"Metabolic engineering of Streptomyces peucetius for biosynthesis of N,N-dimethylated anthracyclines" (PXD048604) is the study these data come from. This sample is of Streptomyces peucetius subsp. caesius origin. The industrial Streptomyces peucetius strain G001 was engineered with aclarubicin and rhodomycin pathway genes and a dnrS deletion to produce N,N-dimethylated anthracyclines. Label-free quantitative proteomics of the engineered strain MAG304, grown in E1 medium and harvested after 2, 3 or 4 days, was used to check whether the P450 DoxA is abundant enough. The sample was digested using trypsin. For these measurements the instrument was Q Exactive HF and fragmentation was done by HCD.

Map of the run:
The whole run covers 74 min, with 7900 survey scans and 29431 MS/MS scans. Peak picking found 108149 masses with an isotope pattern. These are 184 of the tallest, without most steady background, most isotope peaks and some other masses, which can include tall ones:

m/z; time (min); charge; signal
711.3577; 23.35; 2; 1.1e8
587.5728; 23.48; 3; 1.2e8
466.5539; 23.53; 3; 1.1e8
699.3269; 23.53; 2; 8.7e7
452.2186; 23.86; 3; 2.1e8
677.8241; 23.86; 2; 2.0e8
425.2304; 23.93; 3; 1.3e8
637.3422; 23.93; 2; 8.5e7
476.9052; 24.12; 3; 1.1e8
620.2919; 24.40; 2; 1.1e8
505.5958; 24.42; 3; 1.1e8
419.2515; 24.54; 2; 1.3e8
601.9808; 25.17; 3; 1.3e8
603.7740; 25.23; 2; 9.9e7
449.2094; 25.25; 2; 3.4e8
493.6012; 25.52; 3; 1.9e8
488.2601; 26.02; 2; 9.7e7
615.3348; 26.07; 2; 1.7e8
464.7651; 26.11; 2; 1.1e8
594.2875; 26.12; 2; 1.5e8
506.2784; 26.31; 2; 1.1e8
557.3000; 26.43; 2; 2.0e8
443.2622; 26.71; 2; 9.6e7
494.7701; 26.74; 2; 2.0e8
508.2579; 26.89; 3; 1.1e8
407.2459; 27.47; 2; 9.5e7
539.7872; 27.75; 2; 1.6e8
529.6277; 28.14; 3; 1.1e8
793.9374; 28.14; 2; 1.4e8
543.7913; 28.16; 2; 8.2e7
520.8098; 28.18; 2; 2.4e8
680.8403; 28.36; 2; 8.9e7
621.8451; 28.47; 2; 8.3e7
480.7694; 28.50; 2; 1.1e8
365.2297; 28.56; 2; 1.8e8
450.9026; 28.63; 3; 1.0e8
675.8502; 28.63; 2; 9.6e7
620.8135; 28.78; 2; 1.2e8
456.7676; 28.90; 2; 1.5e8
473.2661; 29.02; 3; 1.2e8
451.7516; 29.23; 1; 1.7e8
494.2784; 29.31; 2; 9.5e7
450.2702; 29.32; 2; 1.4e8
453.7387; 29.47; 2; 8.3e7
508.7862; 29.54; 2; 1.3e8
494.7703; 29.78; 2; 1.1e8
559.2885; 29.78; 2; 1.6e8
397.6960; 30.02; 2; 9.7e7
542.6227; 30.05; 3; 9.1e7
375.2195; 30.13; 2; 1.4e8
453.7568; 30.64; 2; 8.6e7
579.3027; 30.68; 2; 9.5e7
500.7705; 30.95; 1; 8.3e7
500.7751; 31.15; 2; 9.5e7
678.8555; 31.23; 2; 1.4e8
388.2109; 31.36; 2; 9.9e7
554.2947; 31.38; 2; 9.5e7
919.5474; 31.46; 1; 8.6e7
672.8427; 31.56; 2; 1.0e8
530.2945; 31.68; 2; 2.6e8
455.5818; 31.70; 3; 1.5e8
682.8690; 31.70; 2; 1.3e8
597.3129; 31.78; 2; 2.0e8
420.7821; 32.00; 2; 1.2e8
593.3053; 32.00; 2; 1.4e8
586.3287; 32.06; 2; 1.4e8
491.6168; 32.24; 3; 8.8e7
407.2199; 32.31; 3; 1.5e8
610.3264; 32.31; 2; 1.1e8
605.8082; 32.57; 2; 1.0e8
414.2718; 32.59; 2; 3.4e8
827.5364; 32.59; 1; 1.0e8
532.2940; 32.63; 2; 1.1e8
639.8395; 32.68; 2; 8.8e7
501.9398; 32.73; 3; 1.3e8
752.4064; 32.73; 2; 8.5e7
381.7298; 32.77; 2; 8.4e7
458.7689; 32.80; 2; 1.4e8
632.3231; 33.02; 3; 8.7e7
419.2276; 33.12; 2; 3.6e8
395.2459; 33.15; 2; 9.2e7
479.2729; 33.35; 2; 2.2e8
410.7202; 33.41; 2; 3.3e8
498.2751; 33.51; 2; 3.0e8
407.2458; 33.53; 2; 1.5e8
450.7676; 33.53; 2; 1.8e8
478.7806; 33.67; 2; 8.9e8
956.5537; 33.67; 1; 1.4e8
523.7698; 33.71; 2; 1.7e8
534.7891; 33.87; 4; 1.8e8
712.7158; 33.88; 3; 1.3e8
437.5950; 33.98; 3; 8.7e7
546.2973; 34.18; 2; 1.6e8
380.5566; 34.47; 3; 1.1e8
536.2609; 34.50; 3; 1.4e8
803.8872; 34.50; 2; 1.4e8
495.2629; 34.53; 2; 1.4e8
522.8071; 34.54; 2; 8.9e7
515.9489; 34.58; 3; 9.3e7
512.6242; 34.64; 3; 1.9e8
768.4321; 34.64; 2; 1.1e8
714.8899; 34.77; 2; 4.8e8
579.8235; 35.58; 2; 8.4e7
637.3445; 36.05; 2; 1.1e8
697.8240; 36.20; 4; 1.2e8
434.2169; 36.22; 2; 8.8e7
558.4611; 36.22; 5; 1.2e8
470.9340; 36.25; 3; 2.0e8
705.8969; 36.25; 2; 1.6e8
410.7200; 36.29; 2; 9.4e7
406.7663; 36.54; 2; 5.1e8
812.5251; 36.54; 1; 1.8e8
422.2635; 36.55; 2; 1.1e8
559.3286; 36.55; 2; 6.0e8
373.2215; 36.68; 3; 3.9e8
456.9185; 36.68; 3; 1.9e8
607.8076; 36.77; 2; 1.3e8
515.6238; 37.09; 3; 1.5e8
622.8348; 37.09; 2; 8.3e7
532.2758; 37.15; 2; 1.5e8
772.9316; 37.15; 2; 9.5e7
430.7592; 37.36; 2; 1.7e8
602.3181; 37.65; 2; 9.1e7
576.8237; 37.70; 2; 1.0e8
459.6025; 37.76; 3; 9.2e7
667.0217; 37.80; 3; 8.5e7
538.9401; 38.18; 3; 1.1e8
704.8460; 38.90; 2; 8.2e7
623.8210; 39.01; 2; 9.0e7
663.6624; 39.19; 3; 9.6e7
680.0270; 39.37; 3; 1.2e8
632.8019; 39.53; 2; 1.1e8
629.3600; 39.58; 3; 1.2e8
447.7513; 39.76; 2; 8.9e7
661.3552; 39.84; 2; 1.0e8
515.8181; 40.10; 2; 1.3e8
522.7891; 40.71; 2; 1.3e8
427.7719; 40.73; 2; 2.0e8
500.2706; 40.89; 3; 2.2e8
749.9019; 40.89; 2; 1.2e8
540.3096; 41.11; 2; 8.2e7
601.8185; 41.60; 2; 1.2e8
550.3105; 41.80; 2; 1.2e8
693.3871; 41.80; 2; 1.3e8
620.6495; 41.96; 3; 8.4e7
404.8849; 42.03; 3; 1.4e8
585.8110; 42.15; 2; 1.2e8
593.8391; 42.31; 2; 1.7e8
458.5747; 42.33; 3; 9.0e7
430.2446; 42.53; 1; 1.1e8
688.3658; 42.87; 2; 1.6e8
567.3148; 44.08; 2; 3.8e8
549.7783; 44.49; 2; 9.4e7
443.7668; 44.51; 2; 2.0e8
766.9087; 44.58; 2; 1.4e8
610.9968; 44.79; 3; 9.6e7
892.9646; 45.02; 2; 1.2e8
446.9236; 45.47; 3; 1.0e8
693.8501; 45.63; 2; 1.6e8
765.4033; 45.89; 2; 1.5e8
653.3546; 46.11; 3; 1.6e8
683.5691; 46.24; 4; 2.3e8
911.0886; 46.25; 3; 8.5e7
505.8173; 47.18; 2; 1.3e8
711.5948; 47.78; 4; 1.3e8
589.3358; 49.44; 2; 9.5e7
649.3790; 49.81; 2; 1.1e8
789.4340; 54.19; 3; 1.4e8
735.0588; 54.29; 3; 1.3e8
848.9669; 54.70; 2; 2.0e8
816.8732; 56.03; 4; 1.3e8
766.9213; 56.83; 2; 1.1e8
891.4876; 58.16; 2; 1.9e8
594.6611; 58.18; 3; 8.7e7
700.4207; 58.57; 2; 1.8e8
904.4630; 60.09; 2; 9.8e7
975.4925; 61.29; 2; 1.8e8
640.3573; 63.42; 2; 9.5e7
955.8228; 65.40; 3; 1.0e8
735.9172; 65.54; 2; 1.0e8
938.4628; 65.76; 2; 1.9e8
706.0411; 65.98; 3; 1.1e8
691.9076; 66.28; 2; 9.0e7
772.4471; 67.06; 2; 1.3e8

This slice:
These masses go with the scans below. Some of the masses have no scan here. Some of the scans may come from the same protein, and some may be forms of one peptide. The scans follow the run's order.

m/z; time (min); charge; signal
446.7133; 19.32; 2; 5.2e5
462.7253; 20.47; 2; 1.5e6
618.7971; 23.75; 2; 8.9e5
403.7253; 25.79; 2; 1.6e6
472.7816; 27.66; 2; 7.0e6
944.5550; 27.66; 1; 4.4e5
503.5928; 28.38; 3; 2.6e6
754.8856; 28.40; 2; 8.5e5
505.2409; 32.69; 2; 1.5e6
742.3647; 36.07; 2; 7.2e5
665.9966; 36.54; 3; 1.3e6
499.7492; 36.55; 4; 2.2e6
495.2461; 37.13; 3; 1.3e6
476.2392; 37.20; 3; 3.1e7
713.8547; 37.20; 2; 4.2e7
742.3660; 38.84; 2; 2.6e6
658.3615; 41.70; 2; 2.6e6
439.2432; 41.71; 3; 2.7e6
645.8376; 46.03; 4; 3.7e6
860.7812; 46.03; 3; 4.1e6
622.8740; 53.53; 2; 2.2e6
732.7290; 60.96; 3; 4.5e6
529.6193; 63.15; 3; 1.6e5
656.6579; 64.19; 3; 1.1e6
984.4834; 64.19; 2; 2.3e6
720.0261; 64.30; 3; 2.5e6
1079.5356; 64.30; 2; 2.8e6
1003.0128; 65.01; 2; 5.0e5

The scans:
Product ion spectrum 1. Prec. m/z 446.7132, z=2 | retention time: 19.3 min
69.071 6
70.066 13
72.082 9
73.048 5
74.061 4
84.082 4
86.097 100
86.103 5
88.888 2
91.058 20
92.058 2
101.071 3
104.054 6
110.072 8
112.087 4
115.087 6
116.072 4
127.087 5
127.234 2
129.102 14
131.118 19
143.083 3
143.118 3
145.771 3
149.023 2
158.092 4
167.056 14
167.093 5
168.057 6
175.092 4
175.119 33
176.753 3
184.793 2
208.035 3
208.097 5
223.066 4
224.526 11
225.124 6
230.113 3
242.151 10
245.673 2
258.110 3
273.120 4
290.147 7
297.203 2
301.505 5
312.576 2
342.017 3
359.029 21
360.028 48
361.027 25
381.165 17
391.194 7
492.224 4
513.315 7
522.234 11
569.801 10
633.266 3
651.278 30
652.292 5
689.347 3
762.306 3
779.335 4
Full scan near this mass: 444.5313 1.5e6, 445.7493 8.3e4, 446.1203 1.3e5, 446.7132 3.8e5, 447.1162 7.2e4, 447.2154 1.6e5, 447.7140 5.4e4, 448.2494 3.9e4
Peak annotations: y1 (175.12), y2 (290.15), y3 (391.19), y4 (522.23), y5 (651.28), y6 (779.34), b2 (242.15), y1-NH3 (158.09), y2-NH3 (273.12), y5-H2O (633.27), y6-NH3 (762.31), y6-H2O^2+ (381.17), b2-NH3 (225.12), internal QE-CO (230.11), internal QE (258.11), immonium T (74.06), immonium L/I (86.10), immonium Q (101.07), immonium M (104.05), immonium R-NH3 (112.09)
Candidate: IQEMTDR (0.99)
Protein: Putative cytochrome P450 (cyp0879, Q70AS1)

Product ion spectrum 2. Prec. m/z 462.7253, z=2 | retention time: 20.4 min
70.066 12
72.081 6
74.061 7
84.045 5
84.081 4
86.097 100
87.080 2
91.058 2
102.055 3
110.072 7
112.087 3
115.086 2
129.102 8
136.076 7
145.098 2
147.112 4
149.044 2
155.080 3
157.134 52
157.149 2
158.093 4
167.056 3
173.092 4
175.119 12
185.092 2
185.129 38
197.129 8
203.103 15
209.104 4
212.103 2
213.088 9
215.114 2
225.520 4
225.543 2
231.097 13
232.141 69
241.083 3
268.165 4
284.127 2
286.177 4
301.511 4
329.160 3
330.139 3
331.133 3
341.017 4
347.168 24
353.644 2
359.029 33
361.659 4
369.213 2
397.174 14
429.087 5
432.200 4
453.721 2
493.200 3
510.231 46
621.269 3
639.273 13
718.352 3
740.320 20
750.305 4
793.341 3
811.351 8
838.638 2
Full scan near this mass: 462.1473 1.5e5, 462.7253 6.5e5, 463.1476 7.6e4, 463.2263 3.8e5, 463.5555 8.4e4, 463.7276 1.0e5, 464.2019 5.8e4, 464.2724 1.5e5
Peak annotations: y1 (175.12), y2 (232.14), y3 (347.17), y4 (510.23), y5 (639.27), y6 (740.32), y7 (811.35), b2 (185.13), b3 (286.18), y1-NH3 (158.09), y2-NH3 (215.11), y3-NH3 (330.14), y4-NH3 (493.20), y5-H2O (621.27), y6-H2O^2+ (361.66), y7-H2O (793.34), y7-H2O^2+ (397.17), b3-H2O (268.17), a2 (157.13), prec-H2O^2+ (453.72), internal AT-CO (145.10), internal AT-H2O (155.08), internal AT (173.09), internal TE-CO (203.10), internal TE-H2O (213.09), internal TE (231.10), immonium T (74.06), immonium E-H2O (84.05), immonium L/I (86.10), immonium E (102.06), immonium R-NH3 (112.09), immonium Y (136.08)
Candidate: LATEYN(+0.98)GR (0.99)

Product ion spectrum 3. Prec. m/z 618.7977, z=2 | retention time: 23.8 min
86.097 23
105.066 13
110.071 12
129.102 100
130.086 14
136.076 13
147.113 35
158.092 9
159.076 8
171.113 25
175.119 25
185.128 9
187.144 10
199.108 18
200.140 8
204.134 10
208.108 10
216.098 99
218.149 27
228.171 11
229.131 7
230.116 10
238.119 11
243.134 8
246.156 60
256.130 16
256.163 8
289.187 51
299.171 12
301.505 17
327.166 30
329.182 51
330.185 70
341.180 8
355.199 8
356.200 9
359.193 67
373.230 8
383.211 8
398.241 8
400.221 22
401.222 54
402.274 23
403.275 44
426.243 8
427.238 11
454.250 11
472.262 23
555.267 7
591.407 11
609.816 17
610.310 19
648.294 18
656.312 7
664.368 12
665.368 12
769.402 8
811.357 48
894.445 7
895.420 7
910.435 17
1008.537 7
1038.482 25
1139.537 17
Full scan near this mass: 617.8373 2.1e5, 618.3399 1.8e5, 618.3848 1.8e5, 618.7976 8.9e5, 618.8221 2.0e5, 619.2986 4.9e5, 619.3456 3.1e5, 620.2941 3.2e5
Peak annotations: y1 (175.12), y2 (246.16), y6 (648.29), y7 (811.36), y8 (910.44), y10 (1038.48), y11 (1139.54), b2 (199.11), b3 (256.13), b4 (327.17), y1-NH3 (158.09), y2-NH3 (229.13), b3-H2O (238.12), a2 (171.11), a4 (299.17), internal TGA (230.12), internal TGAV (329.18), immonium Y (136.08)
Candidate: PTGAVYSEADAR (0.99)

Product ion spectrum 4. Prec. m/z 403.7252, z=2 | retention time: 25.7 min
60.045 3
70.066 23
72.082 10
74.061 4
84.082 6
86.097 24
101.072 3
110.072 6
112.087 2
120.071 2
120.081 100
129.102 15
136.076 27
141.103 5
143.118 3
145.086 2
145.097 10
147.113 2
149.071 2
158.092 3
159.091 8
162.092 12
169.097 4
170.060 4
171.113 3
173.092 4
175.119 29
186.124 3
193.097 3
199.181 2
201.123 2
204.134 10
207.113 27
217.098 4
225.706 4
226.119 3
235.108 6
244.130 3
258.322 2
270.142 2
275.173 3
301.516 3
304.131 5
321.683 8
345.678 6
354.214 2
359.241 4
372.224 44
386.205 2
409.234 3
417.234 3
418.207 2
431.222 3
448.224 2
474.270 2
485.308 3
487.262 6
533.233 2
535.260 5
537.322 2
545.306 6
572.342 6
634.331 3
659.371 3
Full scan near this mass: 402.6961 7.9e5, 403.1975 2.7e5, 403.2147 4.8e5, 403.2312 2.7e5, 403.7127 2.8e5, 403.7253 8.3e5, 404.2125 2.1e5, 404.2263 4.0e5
Peak annotations: y1 (147.11), y2 (204.13), y3 (275.17), y4 (372.22), y5 (485.31), y6 (572.34), y7 (659.37), b2 (235.11), y1-H2O (129.10), y2-H2O (186.12), y4-H2O (354.21), b2-H2O (217.10), b3-H2O (304.13), a2 (207.11), internal PA-CO (141.10), internal PA (169.10), internal SL (201.12), internal PAG (226.12), immonium S (60.05), immonium P (70.07), immonium K-NH3 (84.08), immonium L/I (86.10), immonium F (120.08)
Candidate: FSSLPAGK (0.99)
Protein: Putative cytochrome P450 (cyp0879, Q70AS1)

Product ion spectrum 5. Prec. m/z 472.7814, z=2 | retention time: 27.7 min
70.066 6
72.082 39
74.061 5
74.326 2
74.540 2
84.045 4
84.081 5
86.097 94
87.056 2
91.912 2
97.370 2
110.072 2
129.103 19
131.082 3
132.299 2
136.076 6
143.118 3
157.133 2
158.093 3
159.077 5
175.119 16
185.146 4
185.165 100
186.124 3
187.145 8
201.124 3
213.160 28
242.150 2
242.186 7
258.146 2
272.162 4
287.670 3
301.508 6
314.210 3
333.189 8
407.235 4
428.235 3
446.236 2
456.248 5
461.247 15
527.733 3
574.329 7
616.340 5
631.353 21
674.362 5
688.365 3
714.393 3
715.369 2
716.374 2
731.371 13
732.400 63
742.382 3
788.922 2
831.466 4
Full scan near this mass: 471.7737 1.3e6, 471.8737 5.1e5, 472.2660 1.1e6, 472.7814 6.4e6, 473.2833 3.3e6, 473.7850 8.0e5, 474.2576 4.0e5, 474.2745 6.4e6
Peak annotations: y1 (175.12), y3 (333.19), y4 (461.25), y5 (574.33), y5^2+ (287.67), y6 (631.35), y7 (732.40), y8 (831.47), b2 (213.16), b3 (314.21), y1-NH3 (158.09), y7-H2O (714.39), y7-NH3 (715.37), y8-H2O^2+ (407.24), a2 (185.17), internal TG-CO (131.08), internal TG (159.08), internal VT (201.12), internal LQ (242.15), internal VTG (258.15), internal TGL (272.16), immonium V (72.08), immonium T (74.06), immonium Q-NH3 (84.05), immonium L/I (86.10)
Candidate: LVTGLQSAR (0.99)
Protein: Putative cytochrome P450 (cyp0879, Q70AS1)

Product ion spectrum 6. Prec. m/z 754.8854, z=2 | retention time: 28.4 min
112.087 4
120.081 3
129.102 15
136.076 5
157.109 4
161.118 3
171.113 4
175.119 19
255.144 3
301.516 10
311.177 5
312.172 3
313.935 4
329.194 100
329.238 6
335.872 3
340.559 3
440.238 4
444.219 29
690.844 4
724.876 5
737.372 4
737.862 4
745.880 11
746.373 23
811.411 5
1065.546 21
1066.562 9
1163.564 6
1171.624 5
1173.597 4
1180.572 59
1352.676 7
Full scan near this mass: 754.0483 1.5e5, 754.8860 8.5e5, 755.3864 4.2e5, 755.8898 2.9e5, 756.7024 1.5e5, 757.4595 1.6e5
Peak annotations: y1 (175.12), y3 (329.19), y4 (444.22), y12^2+ (690.84), b9 (1065.55), b10 (1180.57), y1-H2O (157.11), y2-NH3 (255.14), y7-NH3 (811.41), prec-H2O^2+ (745.88), prec-NH3^2+ (746.37), immonium R-NH3 (112.09), immonium F (120.08), immonium Y (136.08)
Candidate: KGYGQFIRDDGPR (0.90)
Protein: Phospho-N-acetylmuramoyl-pentapeptide-transferase (mraY, A0ABY6I3R7)

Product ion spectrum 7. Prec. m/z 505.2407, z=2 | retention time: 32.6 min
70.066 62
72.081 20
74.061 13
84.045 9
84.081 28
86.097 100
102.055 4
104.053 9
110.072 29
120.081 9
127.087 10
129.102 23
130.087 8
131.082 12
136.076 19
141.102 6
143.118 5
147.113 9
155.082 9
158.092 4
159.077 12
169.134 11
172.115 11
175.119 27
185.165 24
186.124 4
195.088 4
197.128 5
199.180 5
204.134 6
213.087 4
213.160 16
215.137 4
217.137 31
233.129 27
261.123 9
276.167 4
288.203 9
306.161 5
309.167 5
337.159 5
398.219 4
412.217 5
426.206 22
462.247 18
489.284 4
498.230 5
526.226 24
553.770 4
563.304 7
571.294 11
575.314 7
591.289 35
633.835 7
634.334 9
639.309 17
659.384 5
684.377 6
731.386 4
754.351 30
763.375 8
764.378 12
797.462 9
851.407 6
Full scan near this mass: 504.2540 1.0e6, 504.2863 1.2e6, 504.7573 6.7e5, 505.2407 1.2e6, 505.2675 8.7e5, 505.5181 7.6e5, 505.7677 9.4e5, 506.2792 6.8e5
Peak annotations: y1 (175.12), y2 (276.17), y3 (462.25), y4 (591.29), y5 (754.35), y6 (851.41), y6^2+ (426.21), b2 (159.08), y1-NH3 (158.09), a1 (74.06), a2 (131.08), immonium P (70.07), immonium E-H2O (84.05), immonium E (102.06), immonium Y (136.08)
Candidate: TGPYEWTR (0.99)

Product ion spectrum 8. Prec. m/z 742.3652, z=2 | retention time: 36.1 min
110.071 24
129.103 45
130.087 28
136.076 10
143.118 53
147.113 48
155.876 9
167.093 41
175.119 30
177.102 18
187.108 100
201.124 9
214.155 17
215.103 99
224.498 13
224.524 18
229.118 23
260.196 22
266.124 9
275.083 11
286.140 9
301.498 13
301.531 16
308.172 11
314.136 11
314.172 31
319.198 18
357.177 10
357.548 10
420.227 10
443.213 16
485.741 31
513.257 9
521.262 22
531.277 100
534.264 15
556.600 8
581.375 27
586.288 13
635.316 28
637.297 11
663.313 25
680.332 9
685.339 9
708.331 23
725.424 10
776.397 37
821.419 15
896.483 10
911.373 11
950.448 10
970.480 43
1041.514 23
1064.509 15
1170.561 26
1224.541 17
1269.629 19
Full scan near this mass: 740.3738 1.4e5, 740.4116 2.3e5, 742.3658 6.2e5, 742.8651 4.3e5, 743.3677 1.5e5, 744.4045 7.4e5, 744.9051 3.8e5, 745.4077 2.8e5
Peak annotations: y1 (147.11), y2 (260.20), y3 (420.23), y4 (534.26), y5 (663.31), y6 (776.40), y7 (970.48), y7^2+ (485.74), y8 (1041.51), y8^2+ (521.26), y9 (1170.56), y10 (1269.63), y10^2+ (635.32), b2 (215.10), b3 (314.17), b4 (443.21), b6 (708.33), b7 (821.42), b8 (950.45), b9 (1064.51), b10 (1224.54), y1-H2O (129.10), y1-NH3 (130.09), a2 (187.11), a6 (680.33), internal VE-CO (201.12), internal VE (229.12), internal AH(+57.02) (266.12), internal NC(+57.02) (275.08), internal H(+57.02)L (308.17), internal LEN (357.18), immonium H (110.07)
Candidate: DVVEAH(+57.02)LENC(+57.02)LK (0.90)

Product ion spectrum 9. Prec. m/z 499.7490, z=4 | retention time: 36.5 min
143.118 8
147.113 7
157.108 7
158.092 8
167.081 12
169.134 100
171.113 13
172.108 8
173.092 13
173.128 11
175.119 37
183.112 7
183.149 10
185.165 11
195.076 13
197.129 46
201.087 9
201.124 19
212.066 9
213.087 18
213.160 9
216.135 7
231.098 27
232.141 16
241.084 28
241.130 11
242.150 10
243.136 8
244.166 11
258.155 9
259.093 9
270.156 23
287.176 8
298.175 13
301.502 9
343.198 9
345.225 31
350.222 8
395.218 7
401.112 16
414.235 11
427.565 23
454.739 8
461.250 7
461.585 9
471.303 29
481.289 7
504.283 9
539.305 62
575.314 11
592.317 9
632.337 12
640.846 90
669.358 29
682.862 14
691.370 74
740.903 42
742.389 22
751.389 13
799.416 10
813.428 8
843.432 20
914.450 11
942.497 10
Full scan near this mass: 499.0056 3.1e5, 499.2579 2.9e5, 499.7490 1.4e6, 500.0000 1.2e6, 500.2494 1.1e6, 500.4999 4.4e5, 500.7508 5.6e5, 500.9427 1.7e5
Peak annotations: y1 (175.12), y2 (232.14), y3 (345.23), y5 (539.31), y5^2+ (270.16), y7 (751.39), y8 (914.45), y10^2+ (592.32), y10^3+ (395.22), y11^2+ (640.85), y11^3+ (427.57), y12^2+ (691.37), y12^3+ (461.25), y13^2+ (740.90), b2 (259.09), y1-H2O (157.11), y1-NH3 (158.09), y11-NH3^2+ (632.34), y12-NH3^2+ (682.86), b2-H2O (241.08), b3-H2O (401.11), a2 (231.10), internal LG-CO (143.12), internal PV-CO (169.13), internal LG (171.11), internal VT-CO (173.13), internal VT-H2O (183.11), internal PV (197.13), internal VT (201.12), internal PD (213.09), internal PVT (298.18), internal PLRYPD (742.39), y12^3+ 13C (461.59)
Candidate: EEC(+57.02)PVTPLRYPDGHLGR (0.99)
Protein: Putative cytochrome P450 (cyp0879, Q70AS1)

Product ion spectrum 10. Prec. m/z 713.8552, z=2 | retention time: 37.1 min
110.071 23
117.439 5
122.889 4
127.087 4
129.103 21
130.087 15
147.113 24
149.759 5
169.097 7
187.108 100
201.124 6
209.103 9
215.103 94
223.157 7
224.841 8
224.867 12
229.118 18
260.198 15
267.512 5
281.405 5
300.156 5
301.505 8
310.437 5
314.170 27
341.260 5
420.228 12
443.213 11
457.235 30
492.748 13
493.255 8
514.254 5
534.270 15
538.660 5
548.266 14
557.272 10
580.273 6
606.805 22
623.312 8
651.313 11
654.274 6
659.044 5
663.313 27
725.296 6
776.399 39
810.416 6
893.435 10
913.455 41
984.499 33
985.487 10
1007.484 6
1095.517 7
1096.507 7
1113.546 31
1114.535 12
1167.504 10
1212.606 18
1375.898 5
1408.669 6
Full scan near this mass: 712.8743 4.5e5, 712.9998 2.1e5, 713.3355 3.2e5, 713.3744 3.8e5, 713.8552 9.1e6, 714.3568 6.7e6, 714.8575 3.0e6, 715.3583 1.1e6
Relative to scan 8, this peptide measures about 57.02 Da lighter. The peaks in common include that scan's b3, b4, y1, y2, y3, y4, y5 and y6. Moved by the same mass: scan 8's b6 to 651.31, b8 to 893.44, b9 to 1007.48, b10 to 1167.50, y7 to 913.46.
Peak annotations: y1 (147.11), y2 (260.20), y3 (420.23), y4 (534.27), y5 (663.31), y6 (776.40), y7 (913.46), y7^2+ (457.24), y8 (984.50), y8^2+ (492.75), y9 (1113.55), y9^2+ (557.27), y10 (1212.61), y10^2+ (606.81), b2 (215.10), b3 (314.17), b4 (443.21), b5 (514.25), b6 (651.31), b8 (893.44), b9 (1007.48), b10 (1167.50), y1-H2O (129.10), y1-NH3 (130.09), y9-H2O (1095.52), y9-NH3 (1096.51), y9-H2O^2+ (548.27), a2 (187.11), a6 (623.31), internal VE-CO (201.12), internal AH (209.10), internal VE (229.12), internal VEA (300.16), immonium H (110.07)
Candidate: DVVEAHLENC(+57.02)LK (0.99)

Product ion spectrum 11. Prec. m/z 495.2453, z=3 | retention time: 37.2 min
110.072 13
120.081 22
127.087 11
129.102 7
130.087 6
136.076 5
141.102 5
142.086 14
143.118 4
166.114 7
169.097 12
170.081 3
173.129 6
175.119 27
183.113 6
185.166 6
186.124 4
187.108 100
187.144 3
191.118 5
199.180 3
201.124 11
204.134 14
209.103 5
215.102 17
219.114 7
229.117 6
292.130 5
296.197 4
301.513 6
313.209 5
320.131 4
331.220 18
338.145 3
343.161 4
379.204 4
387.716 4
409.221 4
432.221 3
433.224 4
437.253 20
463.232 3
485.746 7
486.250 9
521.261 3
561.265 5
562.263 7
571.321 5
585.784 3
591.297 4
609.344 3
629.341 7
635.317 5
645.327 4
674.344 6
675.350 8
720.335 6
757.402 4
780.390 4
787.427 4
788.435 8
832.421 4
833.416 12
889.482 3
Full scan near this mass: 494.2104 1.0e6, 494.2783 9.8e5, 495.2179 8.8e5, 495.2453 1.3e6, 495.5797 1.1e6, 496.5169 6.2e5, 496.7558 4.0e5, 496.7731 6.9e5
Peak annotations: no ion series assigned
Candidate: no confident match

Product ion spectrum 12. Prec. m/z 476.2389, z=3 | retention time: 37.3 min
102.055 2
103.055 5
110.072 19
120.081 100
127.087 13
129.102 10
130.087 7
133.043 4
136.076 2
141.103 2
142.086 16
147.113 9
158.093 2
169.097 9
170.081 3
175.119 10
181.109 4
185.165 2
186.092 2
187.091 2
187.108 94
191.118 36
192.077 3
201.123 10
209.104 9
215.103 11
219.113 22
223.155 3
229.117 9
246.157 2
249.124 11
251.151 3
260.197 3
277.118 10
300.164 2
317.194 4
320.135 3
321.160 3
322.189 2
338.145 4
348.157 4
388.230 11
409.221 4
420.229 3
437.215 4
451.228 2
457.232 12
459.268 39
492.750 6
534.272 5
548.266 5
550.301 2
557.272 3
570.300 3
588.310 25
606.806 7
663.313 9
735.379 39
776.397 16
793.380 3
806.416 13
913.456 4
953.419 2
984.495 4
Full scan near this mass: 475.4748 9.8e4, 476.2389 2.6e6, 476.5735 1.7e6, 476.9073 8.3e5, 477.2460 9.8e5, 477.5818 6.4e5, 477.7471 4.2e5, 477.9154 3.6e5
Same neutral mass as scan 10, at another charge and at about the same time. Shared peaks include that scan's y5, y6, y7, y7^2+, y8, y8^2+, y9^2+ and y10^2+.
Peak annotations: y1 (147.11), y2 (260.20), y3 (420.23), y4 (534.27), y5 (663.31), y6 (776.40), y7 (913.46), y7^2+ (457.23), y8 (984.50), y8^2+ (492.75), y9^2+ (557.27), y10^2+ (606.81), b2 (215.10), y1-H2O (129.10), y1-NH3 (130.09), y9-H2O^2+ (548.27), a2 (187.11), internal EAH-H2O (320.14), internal AHL (322.19), internal EAH (338.15), internal VEAH (437.22), internal EAHL (451.23), immonium E (102.06), immonium H (110.07), immonium C(cam) (133.04)
Candidate: DVVEAHLENC(+57.02)LK (0.99)

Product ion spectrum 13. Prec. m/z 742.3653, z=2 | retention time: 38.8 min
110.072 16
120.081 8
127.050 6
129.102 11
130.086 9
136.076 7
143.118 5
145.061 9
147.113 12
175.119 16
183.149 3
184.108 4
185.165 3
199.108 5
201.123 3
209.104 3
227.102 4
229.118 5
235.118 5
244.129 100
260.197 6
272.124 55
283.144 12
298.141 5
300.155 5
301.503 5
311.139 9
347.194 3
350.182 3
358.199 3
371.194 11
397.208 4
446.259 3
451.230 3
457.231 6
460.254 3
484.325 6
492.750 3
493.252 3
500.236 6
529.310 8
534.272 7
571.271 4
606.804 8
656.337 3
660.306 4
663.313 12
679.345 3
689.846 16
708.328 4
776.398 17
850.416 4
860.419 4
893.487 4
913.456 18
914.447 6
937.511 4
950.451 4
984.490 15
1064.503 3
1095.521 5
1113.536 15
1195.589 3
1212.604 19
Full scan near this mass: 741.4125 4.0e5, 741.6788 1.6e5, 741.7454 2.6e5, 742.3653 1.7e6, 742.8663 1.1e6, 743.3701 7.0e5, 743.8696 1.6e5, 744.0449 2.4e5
Same precursor as scan 8, but 3 min later. A modification may sit on another residue here, which would move the fragments between the two sites. Recurring here: that scan's b6, b8, b9, y1, y2, y4, y5 and y6.
Peak annotations: y1 (147.11), y2 (260.20), y4 (534.27), y5 (663.31), y6 (776.40), y7 (913.46), y7^2+ (457.23), y8 (984.49), y8^2+ (492.75), y9 (1113.54), y10 (1212.60), y10^2+ (606.80), y11^2+ (656.34), b2 (272.12), b3 (371.19), b4 (500.24), b5 (571.27), b6 (708.33), b8 (950.45), b9 (1064.50), y1-H2O (129.10), y1-NH3 (130.09), y9-H2O (1095.52), y10-NH3 (1195.59), b11-H2O^2+ (660.31), a1 (145.06), a2 (244.13), internal VE-CO (201.12), internal AH (209.10), internal VE (229.12), internal VEA (300.16), internal EAHL (451.23), immonium H (110.07), y8^2+ 13C (493.25)
Candidate: (+57.02)-DVVEAHLENC(+57.02)LK (0.75); or D(+57.02)VVEAHLENC(+57.02)LK (0.10)
The peaks do not settle the modification site.

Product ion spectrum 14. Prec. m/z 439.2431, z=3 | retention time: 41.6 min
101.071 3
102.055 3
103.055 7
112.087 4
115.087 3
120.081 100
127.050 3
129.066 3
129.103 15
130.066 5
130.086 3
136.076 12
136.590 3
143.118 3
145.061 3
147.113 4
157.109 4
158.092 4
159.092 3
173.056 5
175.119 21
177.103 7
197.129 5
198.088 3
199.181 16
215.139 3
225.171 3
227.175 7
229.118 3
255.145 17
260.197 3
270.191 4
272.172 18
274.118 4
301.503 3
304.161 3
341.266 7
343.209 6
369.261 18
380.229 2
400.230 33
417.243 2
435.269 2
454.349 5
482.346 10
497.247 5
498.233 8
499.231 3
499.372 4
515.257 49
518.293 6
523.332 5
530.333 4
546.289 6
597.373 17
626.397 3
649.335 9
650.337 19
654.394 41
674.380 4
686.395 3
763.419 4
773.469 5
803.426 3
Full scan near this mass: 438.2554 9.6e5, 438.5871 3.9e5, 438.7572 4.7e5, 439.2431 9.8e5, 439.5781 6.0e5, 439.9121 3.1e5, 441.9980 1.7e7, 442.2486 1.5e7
Peak annotations: y1 (175.12), y2 (272.17), y2^2+ (136.59), y3 (343.21), y4 (400.23), y5 (515.26), b2 (270.19), b3 (369.26), b4 (482.35), b5 (597.37), b6 (654.39), y1-H2O (157.11), y1-NH3 (158.09), y2-NH3 (255.15), y5-NH3 (498.23), a3 (341.27), a4 (454.35), a6 (626.40), internal GA-CO (101.07), internal GA (129.07), internal DG-CO (145.06), internal DG (173.06), internal LD (229.12), immonium R-NH3 (112.09), immonium F (120.08)
Candidate: RLVLDGFN(+0.98)GAPR (0.99)

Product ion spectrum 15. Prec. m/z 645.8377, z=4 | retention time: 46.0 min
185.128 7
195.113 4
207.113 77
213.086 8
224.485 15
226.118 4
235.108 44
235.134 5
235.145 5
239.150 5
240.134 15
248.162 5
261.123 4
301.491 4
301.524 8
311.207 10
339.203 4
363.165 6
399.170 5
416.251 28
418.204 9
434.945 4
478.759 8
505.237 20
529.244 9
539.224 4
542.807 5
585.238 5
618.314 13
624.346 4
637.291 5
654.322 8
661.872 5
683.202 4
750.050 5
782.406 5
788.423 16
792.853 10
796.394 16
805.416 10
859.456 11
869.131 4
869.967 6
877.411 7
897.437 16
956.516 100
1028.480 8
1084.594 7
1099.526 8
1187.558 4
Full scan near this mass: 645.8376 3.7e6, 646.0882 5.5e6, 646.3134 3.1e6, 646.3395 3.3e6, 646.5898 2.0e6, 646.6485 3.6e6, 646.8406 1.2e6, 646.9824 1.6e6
Peak annotations: y4 (418.20), y5 (505.24), y6 (618.31), y8 (788.42), y9 (859.46), y10 (956.52), y10^2+ (478.76), y11 (1084.59), y11^2+ (542.81), y16^2+ (805.42), b2 (235.11), y13-H2O^2+ (661.87), a2 (207.11), internal PD (213.09), internal PAG (226.12), internal PAGI (339.20), internal SAFG (363.17)
Candidate: AYVSAFGFKGPDQQKPAGILSGGER (0.90)
Probably mixed in: ALPAPDWSAMTGDAHPATK (3+), giving b2 (185.13), y2 (248.16), y4 (416.25), y6 (624.35), y8 (796.39), y9 (897.44), y10 (1028.48)

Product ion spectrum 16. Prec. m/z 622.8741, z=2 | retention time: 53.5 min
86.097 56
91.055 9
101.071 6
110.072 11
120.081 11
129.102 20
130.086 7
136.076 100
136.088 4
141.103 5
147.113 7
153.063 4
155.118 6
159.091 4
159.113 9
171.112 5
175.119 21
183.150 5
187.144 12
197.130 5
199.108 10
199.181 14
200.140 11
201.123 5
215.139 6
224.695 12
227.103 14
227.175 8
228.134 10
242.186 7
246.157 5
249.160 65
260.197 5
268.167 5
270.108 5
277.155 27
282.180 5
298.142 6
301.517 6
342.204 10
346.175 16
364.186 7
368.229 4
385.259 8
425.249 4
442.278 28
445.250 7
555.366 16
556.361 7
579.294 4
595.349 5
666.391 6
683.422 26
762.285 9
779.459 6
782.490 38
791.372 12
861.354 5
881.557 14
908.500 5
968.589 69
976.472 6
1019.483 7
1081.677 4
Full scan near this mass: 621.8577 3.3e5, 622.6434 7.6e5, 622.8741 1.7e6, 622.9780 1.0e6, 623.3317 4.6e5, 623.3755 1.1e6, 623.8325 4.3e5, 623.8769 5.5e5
Peak annotations: y1 (175.12), y3 (385.26), y4 (442.28), y5 (555.37), y6 (683.42), y7 (782.49), y8 (881.56), y9 (968.59), y10 (1081.68), b2 (277.16), b3 (364.19), y3-NH3 (368.23), y4-NH3 (425.25), y6-NH3 (666.39), b3-H2O (346.18), b4-H2O (445.25), a2 (249.16), internal IG (171.11), internal VQ-CO (200.14), internal LS (201.12), internal VQ (228.13), internal IGP (268.17), immonium L/I (86.10), immonium Q (101.07), immonium Y (136.08)
Candidate: YLSVVQIGPIR (0.99)
Protein: Putative cytochrome P450 (cyp0879, Q70AS1)

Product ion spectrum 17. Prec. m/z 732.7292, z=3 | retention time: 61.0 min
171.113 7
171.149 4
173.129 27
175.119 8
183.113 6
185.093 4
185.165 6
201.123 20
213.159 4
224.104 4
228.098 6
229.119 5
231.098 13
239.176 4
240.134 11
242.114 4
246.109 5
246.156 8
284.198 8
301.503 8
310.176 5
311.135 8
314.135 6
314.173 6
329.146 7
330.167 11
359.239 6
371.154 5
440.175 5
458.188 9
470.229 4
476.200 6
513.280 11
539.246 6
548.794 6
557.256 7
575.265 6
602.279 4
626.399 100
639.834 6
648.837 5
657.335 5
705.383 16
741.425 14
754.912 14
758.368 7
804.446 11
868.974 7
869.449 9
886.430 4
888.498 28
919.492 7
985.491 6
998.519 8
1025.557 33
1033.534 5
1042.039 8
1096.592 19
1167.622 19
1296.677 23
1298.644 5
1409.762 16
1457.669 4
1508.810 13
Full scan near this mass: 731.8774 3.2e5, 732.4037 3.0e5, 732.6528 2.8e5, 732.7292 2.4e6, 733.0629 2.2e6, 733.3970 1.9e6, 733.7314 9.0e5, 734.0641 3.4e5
Peak annotations: y1 (175.12), y2 (246.16), y3 (359.24), y6 (626.40), y7 (741.43), y8 (888.50), y9 (1025.56), y9^2+ (513.28), y10 (1096.59), y10^2+ (548.79), y11 (1167.62), y12 (1296.68), y12^2+ (648.84), y13 (1409.76), y13^2+ (705.38), y14 (1508.81), y14^2+ (754.91), y15^2+ (804.45), y16^2+ (868.97), y17^2+ (919.49), y19^2+ (998.52), y20^2+ (1042.04), b2 (201.12), y12-H2O^2+ (639.83), y20-NH3^2+ (1033.53), b2-H2O (183.11), b3-H2O (240.13), a2 (173.13), internal VI-CO (185.17), internal VI (213.16), internal SGT-H2O (228.10), internal EV (229.12), internal TE (231.10), internal SGT (246.11), internal IEA (314.17), internal TEV (330.17)
Candidate: ISGTTEVVIEAAHFDPVAIAR (0.99)
Probably mixed in: VAIVGVGNC(+57.02)AASLVQGVEYYK (3+), giving b2 (171.11), b3 (284.20), y2 (310.18), y4 (602.28), y6 (758.37), y7 (886.43), y8 (985.49)

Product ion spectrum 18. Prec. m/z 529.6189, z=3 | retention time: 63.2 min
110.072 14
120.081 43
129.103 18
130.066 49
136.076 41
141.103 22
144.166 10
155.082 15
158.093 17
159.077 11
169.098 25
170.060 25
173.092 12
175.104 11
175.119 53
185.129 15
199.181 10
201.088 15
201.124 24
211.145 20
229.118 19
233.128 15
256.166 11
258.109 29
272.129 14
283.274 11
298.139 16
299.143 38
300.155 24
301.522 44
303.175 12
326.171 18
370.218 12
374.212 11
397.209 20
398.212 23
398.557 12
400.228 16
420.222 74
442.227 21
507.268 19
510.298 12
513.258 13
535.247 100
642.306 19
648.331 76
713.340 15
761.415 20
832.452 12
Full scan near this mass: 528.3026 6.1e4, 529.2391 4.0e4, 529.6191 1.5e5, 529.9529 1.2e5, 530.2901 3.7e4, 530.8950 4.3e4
Peak annotations: y1 (175.12), y4 (420.22), y5 (535.25), y6 (648.33), y7 (761.42), y8 (832.45), b2 (229.12), b3 (300.16), y1-NH3 (158.09), a2 (201.12), internal AAL (256.17), internal DAA (258.11)
Candidate: IDAALAAEALLDSTGR (0.99)

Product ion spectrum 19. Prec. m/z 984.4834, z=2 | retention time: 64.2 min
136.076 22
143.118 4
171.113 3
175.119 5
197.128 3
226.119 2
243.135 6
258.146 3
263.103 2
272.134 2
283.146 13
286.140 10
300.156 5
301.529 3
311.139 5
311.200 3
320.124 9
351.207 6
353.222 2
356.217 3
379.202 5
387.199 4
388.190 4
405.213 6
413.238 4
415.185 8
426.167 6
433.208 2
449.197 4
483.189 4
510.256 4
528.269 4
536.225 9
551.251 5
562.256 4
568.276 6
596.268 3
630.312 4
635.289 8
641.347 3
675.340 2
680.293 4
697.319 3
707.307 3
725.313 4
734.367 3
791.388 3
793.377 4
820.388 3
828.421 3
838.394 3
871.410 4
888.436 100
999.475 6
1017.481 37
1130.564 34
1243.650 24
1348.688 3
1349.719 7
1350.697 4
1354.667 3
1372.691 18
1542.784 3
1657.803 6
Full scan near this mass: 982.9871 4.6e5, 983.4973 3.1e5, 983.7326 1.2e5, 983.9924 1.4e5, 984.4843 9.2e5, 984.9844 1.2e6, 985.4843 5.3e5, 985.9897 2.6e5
Peak annotations: y1 (175.12), y3 (449.20), y4 (536.23), y5 (635.29), y6 (734.37), y7 (791.39), y8 (888.44), y9 (1017.48), y10 (1130.56), y11 (1243.65), y12 (1372.69), y14 (1542.78), y15 (1657.80), b2 (311.14), b3 (426.17), b4 (483.19), b5 (596.27), b6 (725.31), b7 (838.39), y2-NH3 (272.13), y8-NH3 (871.41), y9-H2O (999.48), y12-H2O (1354.67), b6-H2O (707.31), b7-H2O (820.39), a2 (283.15), a5 (568.28), a6 (697.32), internal GL-CO (143.12), internal GL (171.11), internal LE (243.14), internal FD (263.10), internal DGL (286.14), internal GLE (300.16), internal FDG (320.12), internal PGVV (353.22), internal LEL (356.22), internal GLEL (413.24), internal DGLE (415.19), internal FDGL (433.21), immonium Y (136.08)
Candidate: YFDGLELLEPGVVSC(+57.02)NR (0.99)

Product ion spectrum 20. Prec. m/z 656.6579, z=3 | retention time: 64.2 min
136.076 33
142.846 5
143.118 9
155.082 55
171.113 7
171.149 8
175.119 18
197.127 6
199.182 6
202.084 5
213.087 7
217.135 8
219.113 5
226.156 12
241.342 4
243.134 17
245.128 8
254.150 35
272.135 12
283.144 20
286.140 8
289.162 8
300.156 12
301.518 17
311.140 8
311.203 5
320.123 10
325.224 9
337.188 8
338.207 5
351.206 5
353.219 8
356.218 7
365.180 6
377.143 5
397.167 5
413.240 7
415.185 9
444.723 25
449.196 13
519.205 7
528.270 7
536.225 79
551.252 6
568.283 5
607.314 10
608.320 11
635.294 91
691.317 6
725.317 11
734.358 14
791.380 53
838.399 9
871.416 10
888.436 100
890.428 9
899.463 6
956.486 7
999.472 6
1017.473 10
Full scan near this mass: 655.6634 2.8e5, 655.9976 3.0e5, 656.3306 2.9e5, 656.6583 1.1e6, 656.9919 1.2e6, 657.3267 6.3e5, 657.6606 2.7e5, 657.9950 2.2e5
The same neutral mass as scan 19, in a different charge state and at about the same time. Recurring here: that scan's y1, y3, y4, y5, y6, y7, y8 and y9.
Peak annotations: y1 (175.12), y2 (289.16), y3 (449.20), y4 (536.23), y5 (635.29), y6 (734.36), y7 (791.38), y8 (888.44), y8^2+ (444.72), y9 (1017.47), b2 (311.14), b6 (725.32), b7 (838.40), y2-NH3 (272.14), y4-NH3 (519.21), y8-NH3 (871.42), y9-H2O (999.47), a2 (283.14), internal GL-CO (143.12), internal PG (155.08), internal GL (171.11), internal LE (243.13), internal PGV (254.15), internal DGL (286.14), internal GLE (300.16), internal FDG (320.12), internal LEL-H2O (338.21), internal PGVV (353.22), internal LEL (356.22), internal GLEL (413.24), internal DGLE (415.19), immonium Y (136.08)
Candidate: YFDGLELLEPGVVSC(+57.02)NR (0.99)

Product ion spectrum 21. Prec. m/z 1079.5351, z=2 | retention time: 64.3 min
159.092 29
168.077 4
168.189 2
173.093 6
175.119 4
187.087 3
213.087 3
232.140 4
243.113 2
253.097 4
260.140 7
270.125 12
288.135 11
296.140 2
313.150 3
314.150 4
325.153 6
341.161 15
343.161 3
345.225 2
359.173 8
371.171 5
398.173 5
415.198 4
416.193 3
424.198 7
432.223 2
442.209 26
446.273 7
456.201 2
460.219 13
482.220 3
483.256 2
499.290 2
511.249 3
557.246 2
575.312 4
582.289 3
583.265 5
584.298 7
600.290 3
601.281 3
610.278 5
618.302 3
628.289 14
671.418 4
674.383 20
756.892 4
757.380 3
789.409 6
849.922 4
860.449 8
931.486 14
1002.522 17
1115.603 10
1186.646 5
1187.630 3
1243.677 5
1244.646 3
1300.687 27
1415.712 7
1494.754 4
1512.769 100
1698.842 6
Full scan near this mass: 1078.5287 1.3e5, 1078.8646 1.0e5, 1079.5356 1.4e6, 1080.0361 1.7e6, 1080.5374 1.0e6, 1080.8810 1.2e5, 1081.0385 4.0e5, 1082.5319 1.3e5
Peak annotations: y1 (175.12), y2 (232.14), y3 (345.23), y4 (446.27), y5 (575.31), y6 (674.38), y7 (789.41), y8 (860.45), y9 (931.49), y10 (1002.52), y11 (1115.60), y12 (1186.65), y13 (1243.68), y14 (1300.69), y15 (1415.71), y16 (1512.77), y16^2+ (756.89), y17 (1698.84), y17^2+ (849.92), b2 (173.09), b3 (359.17), b4 (460.22), y16-H2O (1494.75), b3-H2O (341.16), b4-H2O (442.21), b5-H2O (628.29), a4 (432.22), internal PD (213.09), internal TW-CO (260.14), internal TW-H2O (270.13), internal TW (288.14), internal PDGGAL (511.25), immonium W (159.09)
Candidate: ATWTWPDGGALAAADVETLGR (0.99)

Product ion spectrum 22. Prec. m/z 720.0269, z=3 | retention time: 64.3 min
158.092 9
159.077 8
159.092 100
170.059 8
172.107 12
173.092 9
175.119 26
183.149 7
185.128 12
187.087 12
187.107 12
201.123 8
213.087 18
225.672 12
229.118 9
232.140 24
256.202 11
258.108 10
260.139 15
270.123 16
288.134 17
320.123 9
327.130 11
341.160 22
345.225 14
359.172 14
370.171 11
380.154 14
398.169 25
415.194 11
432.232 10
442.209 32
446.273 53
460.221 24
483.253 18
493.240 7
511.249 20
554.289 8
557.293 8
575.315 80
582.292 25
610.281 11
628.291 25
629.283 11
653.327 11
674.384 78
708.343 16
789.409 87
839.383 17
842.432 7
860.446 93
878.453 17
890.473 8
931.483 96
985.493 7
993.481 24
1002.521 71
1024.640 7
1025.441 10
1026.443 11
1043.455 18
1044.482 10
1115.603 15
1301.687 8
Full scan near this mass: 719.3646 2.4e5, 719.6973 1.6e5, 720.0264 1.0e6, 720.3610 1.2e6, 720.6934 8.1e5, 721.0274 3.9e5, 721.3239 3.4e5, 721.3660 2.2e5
The same neutral mass as scan 21, in a different charge state and at about the same time. Recurring here: scan 21's y4, y5, y6, y7, y8, y9, y10 and y11.
Peak annotations: y1 (175.12), y2 (232.14), y3 (345.23), y4 (446.27), y5 (575.32), y6 (674.38), y7 (789.41), y8 (860.45), y9 (931.48), y10 (1002.52), y11 (1115.60), y19^2+ (993.48), b2 (173.09), b3 (359.17), b4 (460.22), b10 (1043.46), y1-NH3 (158.09), y8-H2O (842.43), y10-NH3 (985.49), b3-H2O (341.16), b4-H2O (442.21), b5-H2O (628.29), b10-H2O (1025.44), internal AL (185.13), internal VE-CO (201.12), internal PD (213.09), internal VE (229.12), internal AAD (258.11), internal TW-CO (260.14), internal TW-H2O (270.12), internal TW (288.13), internal PDGG (327.13), internal PDGGA (398.17), internal PDGGAL (511.25), immonium W (159.09), b10-H2O 13C (1026.44)
Candidate: ATWTWPDGGALAAADVETLGR (0.99)

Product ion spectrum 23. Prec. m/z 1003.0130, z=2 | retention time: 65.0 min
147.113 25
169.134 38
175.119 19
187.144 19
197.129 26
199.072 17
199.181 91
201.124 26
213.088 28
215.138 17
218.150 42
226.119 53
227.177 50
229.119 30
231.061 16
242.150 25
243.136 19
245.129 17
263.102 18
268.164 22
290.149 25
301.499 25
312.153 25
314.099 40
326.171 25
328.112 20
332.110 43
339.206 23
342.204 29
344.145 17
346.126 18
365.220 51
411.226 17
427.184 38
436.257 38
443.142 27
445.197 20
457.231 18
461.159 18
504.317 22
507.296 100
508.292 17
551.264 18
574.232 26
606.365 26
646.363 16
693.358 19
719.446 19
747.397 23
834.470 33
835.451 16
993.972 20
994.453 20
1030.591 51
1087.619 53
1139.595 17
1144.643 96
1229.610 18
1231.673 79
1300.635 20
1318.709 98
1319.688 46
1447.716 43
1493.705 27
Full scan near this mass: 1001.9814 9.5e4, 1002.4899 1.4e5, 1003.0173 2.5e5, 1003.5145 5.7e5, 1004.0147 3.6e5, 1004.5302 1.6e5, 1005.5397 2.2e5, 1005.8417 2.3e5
Peak annotations: y1 (147.11), y2 (218.15), y3 (365.22), y4 (436.26), y5 (507.30), y6 (606.37), y7 (719.45), y8 (834.47), y10 (1030.59), y11 (1087.62), y12 (1144.64), y13 (1231.67), y14 (1318.71), b2 (227.18), b3 (342.20), b4 (457.23), y2-NH3 (201.12), a2 (199.18), internal PV-CO (169.13), internal PV (197.13), internal LD (229.12), internal DD (231.06), internal VAA (242.15), internal AAF (290.15), internal DDT-H2O (314.10), internal DDT (332.11), internal LDD (344.15), internal DTE (346.13), internal LDDT (445.20)
Candidate: LLDDTESSGGPVDLVAAFAK (0.99)
Protein: Putative cytochrome P450 (cyp0879, Q70AS1)

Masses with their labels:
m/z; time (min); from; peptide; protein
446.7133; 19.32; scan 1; IQEMTDR; Putative cytochrome P450 (Q70AS1)
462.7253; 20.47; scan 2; LATEYN(+0.98)GR; -
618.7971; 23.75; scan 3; PTGAVYSEADAR; -
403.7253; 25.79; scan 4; FSSLPAGK; Putative cytochrome P450 (Q70AS1)
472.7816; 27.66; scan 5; LVTGLQSAR; Putative cytochrome P450 (Q70AS1)
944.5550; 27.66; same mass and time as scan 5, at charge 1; LVTGLQSAR; Putative cytochrome P450 (Q70AS1)
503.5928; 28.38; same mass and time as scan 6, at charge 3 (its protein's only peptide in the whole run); KGYGQFIRDDGPR; mraY (rests on one peptide)
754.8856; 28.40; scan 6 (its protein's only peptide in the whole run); KGYGQFIRDDGPR; mraY (rests on one peptide)
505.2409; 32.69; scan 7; TGPYEWTR; -
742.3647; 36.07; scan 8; DVVEAH(+57.02)LENC(+57.02)LK; -
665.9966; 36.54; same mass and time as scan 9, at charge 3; EEC(+57.02)PVTPLRYPDGHLGR; Putative cytochrome P450 (Q70AS1)
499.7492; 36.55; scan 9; EEC(+57.02)PVTPLRYPDGHLGR; Putative cytochrome P450 (Q70AS1)
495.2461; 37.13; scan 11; unassigned; -
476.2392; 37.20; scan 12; DVVEAHLENC(+57.02)LK; -
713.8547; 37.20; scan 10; DVVEAHLENC(+57.02)LK; -
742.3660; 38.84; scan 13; (+57.02)-DVVEAHLENC(+57.02)LK (site uncertain); -
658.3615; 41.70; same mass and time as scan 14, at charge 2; RLVLDGFN(+0.98)GAPR; -
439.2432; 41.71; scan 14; RLVLDGFN(+0.98)GAPR; -
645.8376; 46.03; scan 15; AYVSAFGFKGPDQQKPAGILSGGER; -
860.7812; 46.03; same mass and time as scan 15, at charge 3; AYVSAFGFKGPDQQKPAGILSGGER; -
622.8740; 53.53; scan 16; YLSVVQIGPIR; Putative cytochrome P450 (Q70AS1)
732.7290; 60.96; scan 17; ISGTTEVVIEAAHFDPVAIAR; -
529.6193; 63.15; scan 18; IDAALAAEALLDSTGR; -
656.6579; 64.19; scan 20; YFDGLELLEPGVVSC(+57.02)NR; -
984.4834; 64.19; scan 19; YFDGLELLEPGVVSC(+57.02)NR; -
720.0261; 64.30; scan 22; ATWTWPDGGALAAADVETLGR; -
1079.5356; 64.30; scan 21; ATWTWPDGGALAAADVETLGR; -
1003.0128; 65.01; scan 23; LLDDTESSGGPVDLVAAFAK; Putative cytochrome P450 (Q70AS1)

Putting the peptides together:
- Scans 1, 4, 5, 9, 16 and 23: 6 peptides of Putative cytochrome P450 (cyp0879, Q70AS1). These scans cover residues 36-61, 69-76, 128-154 and 286-296 of its 405 residues.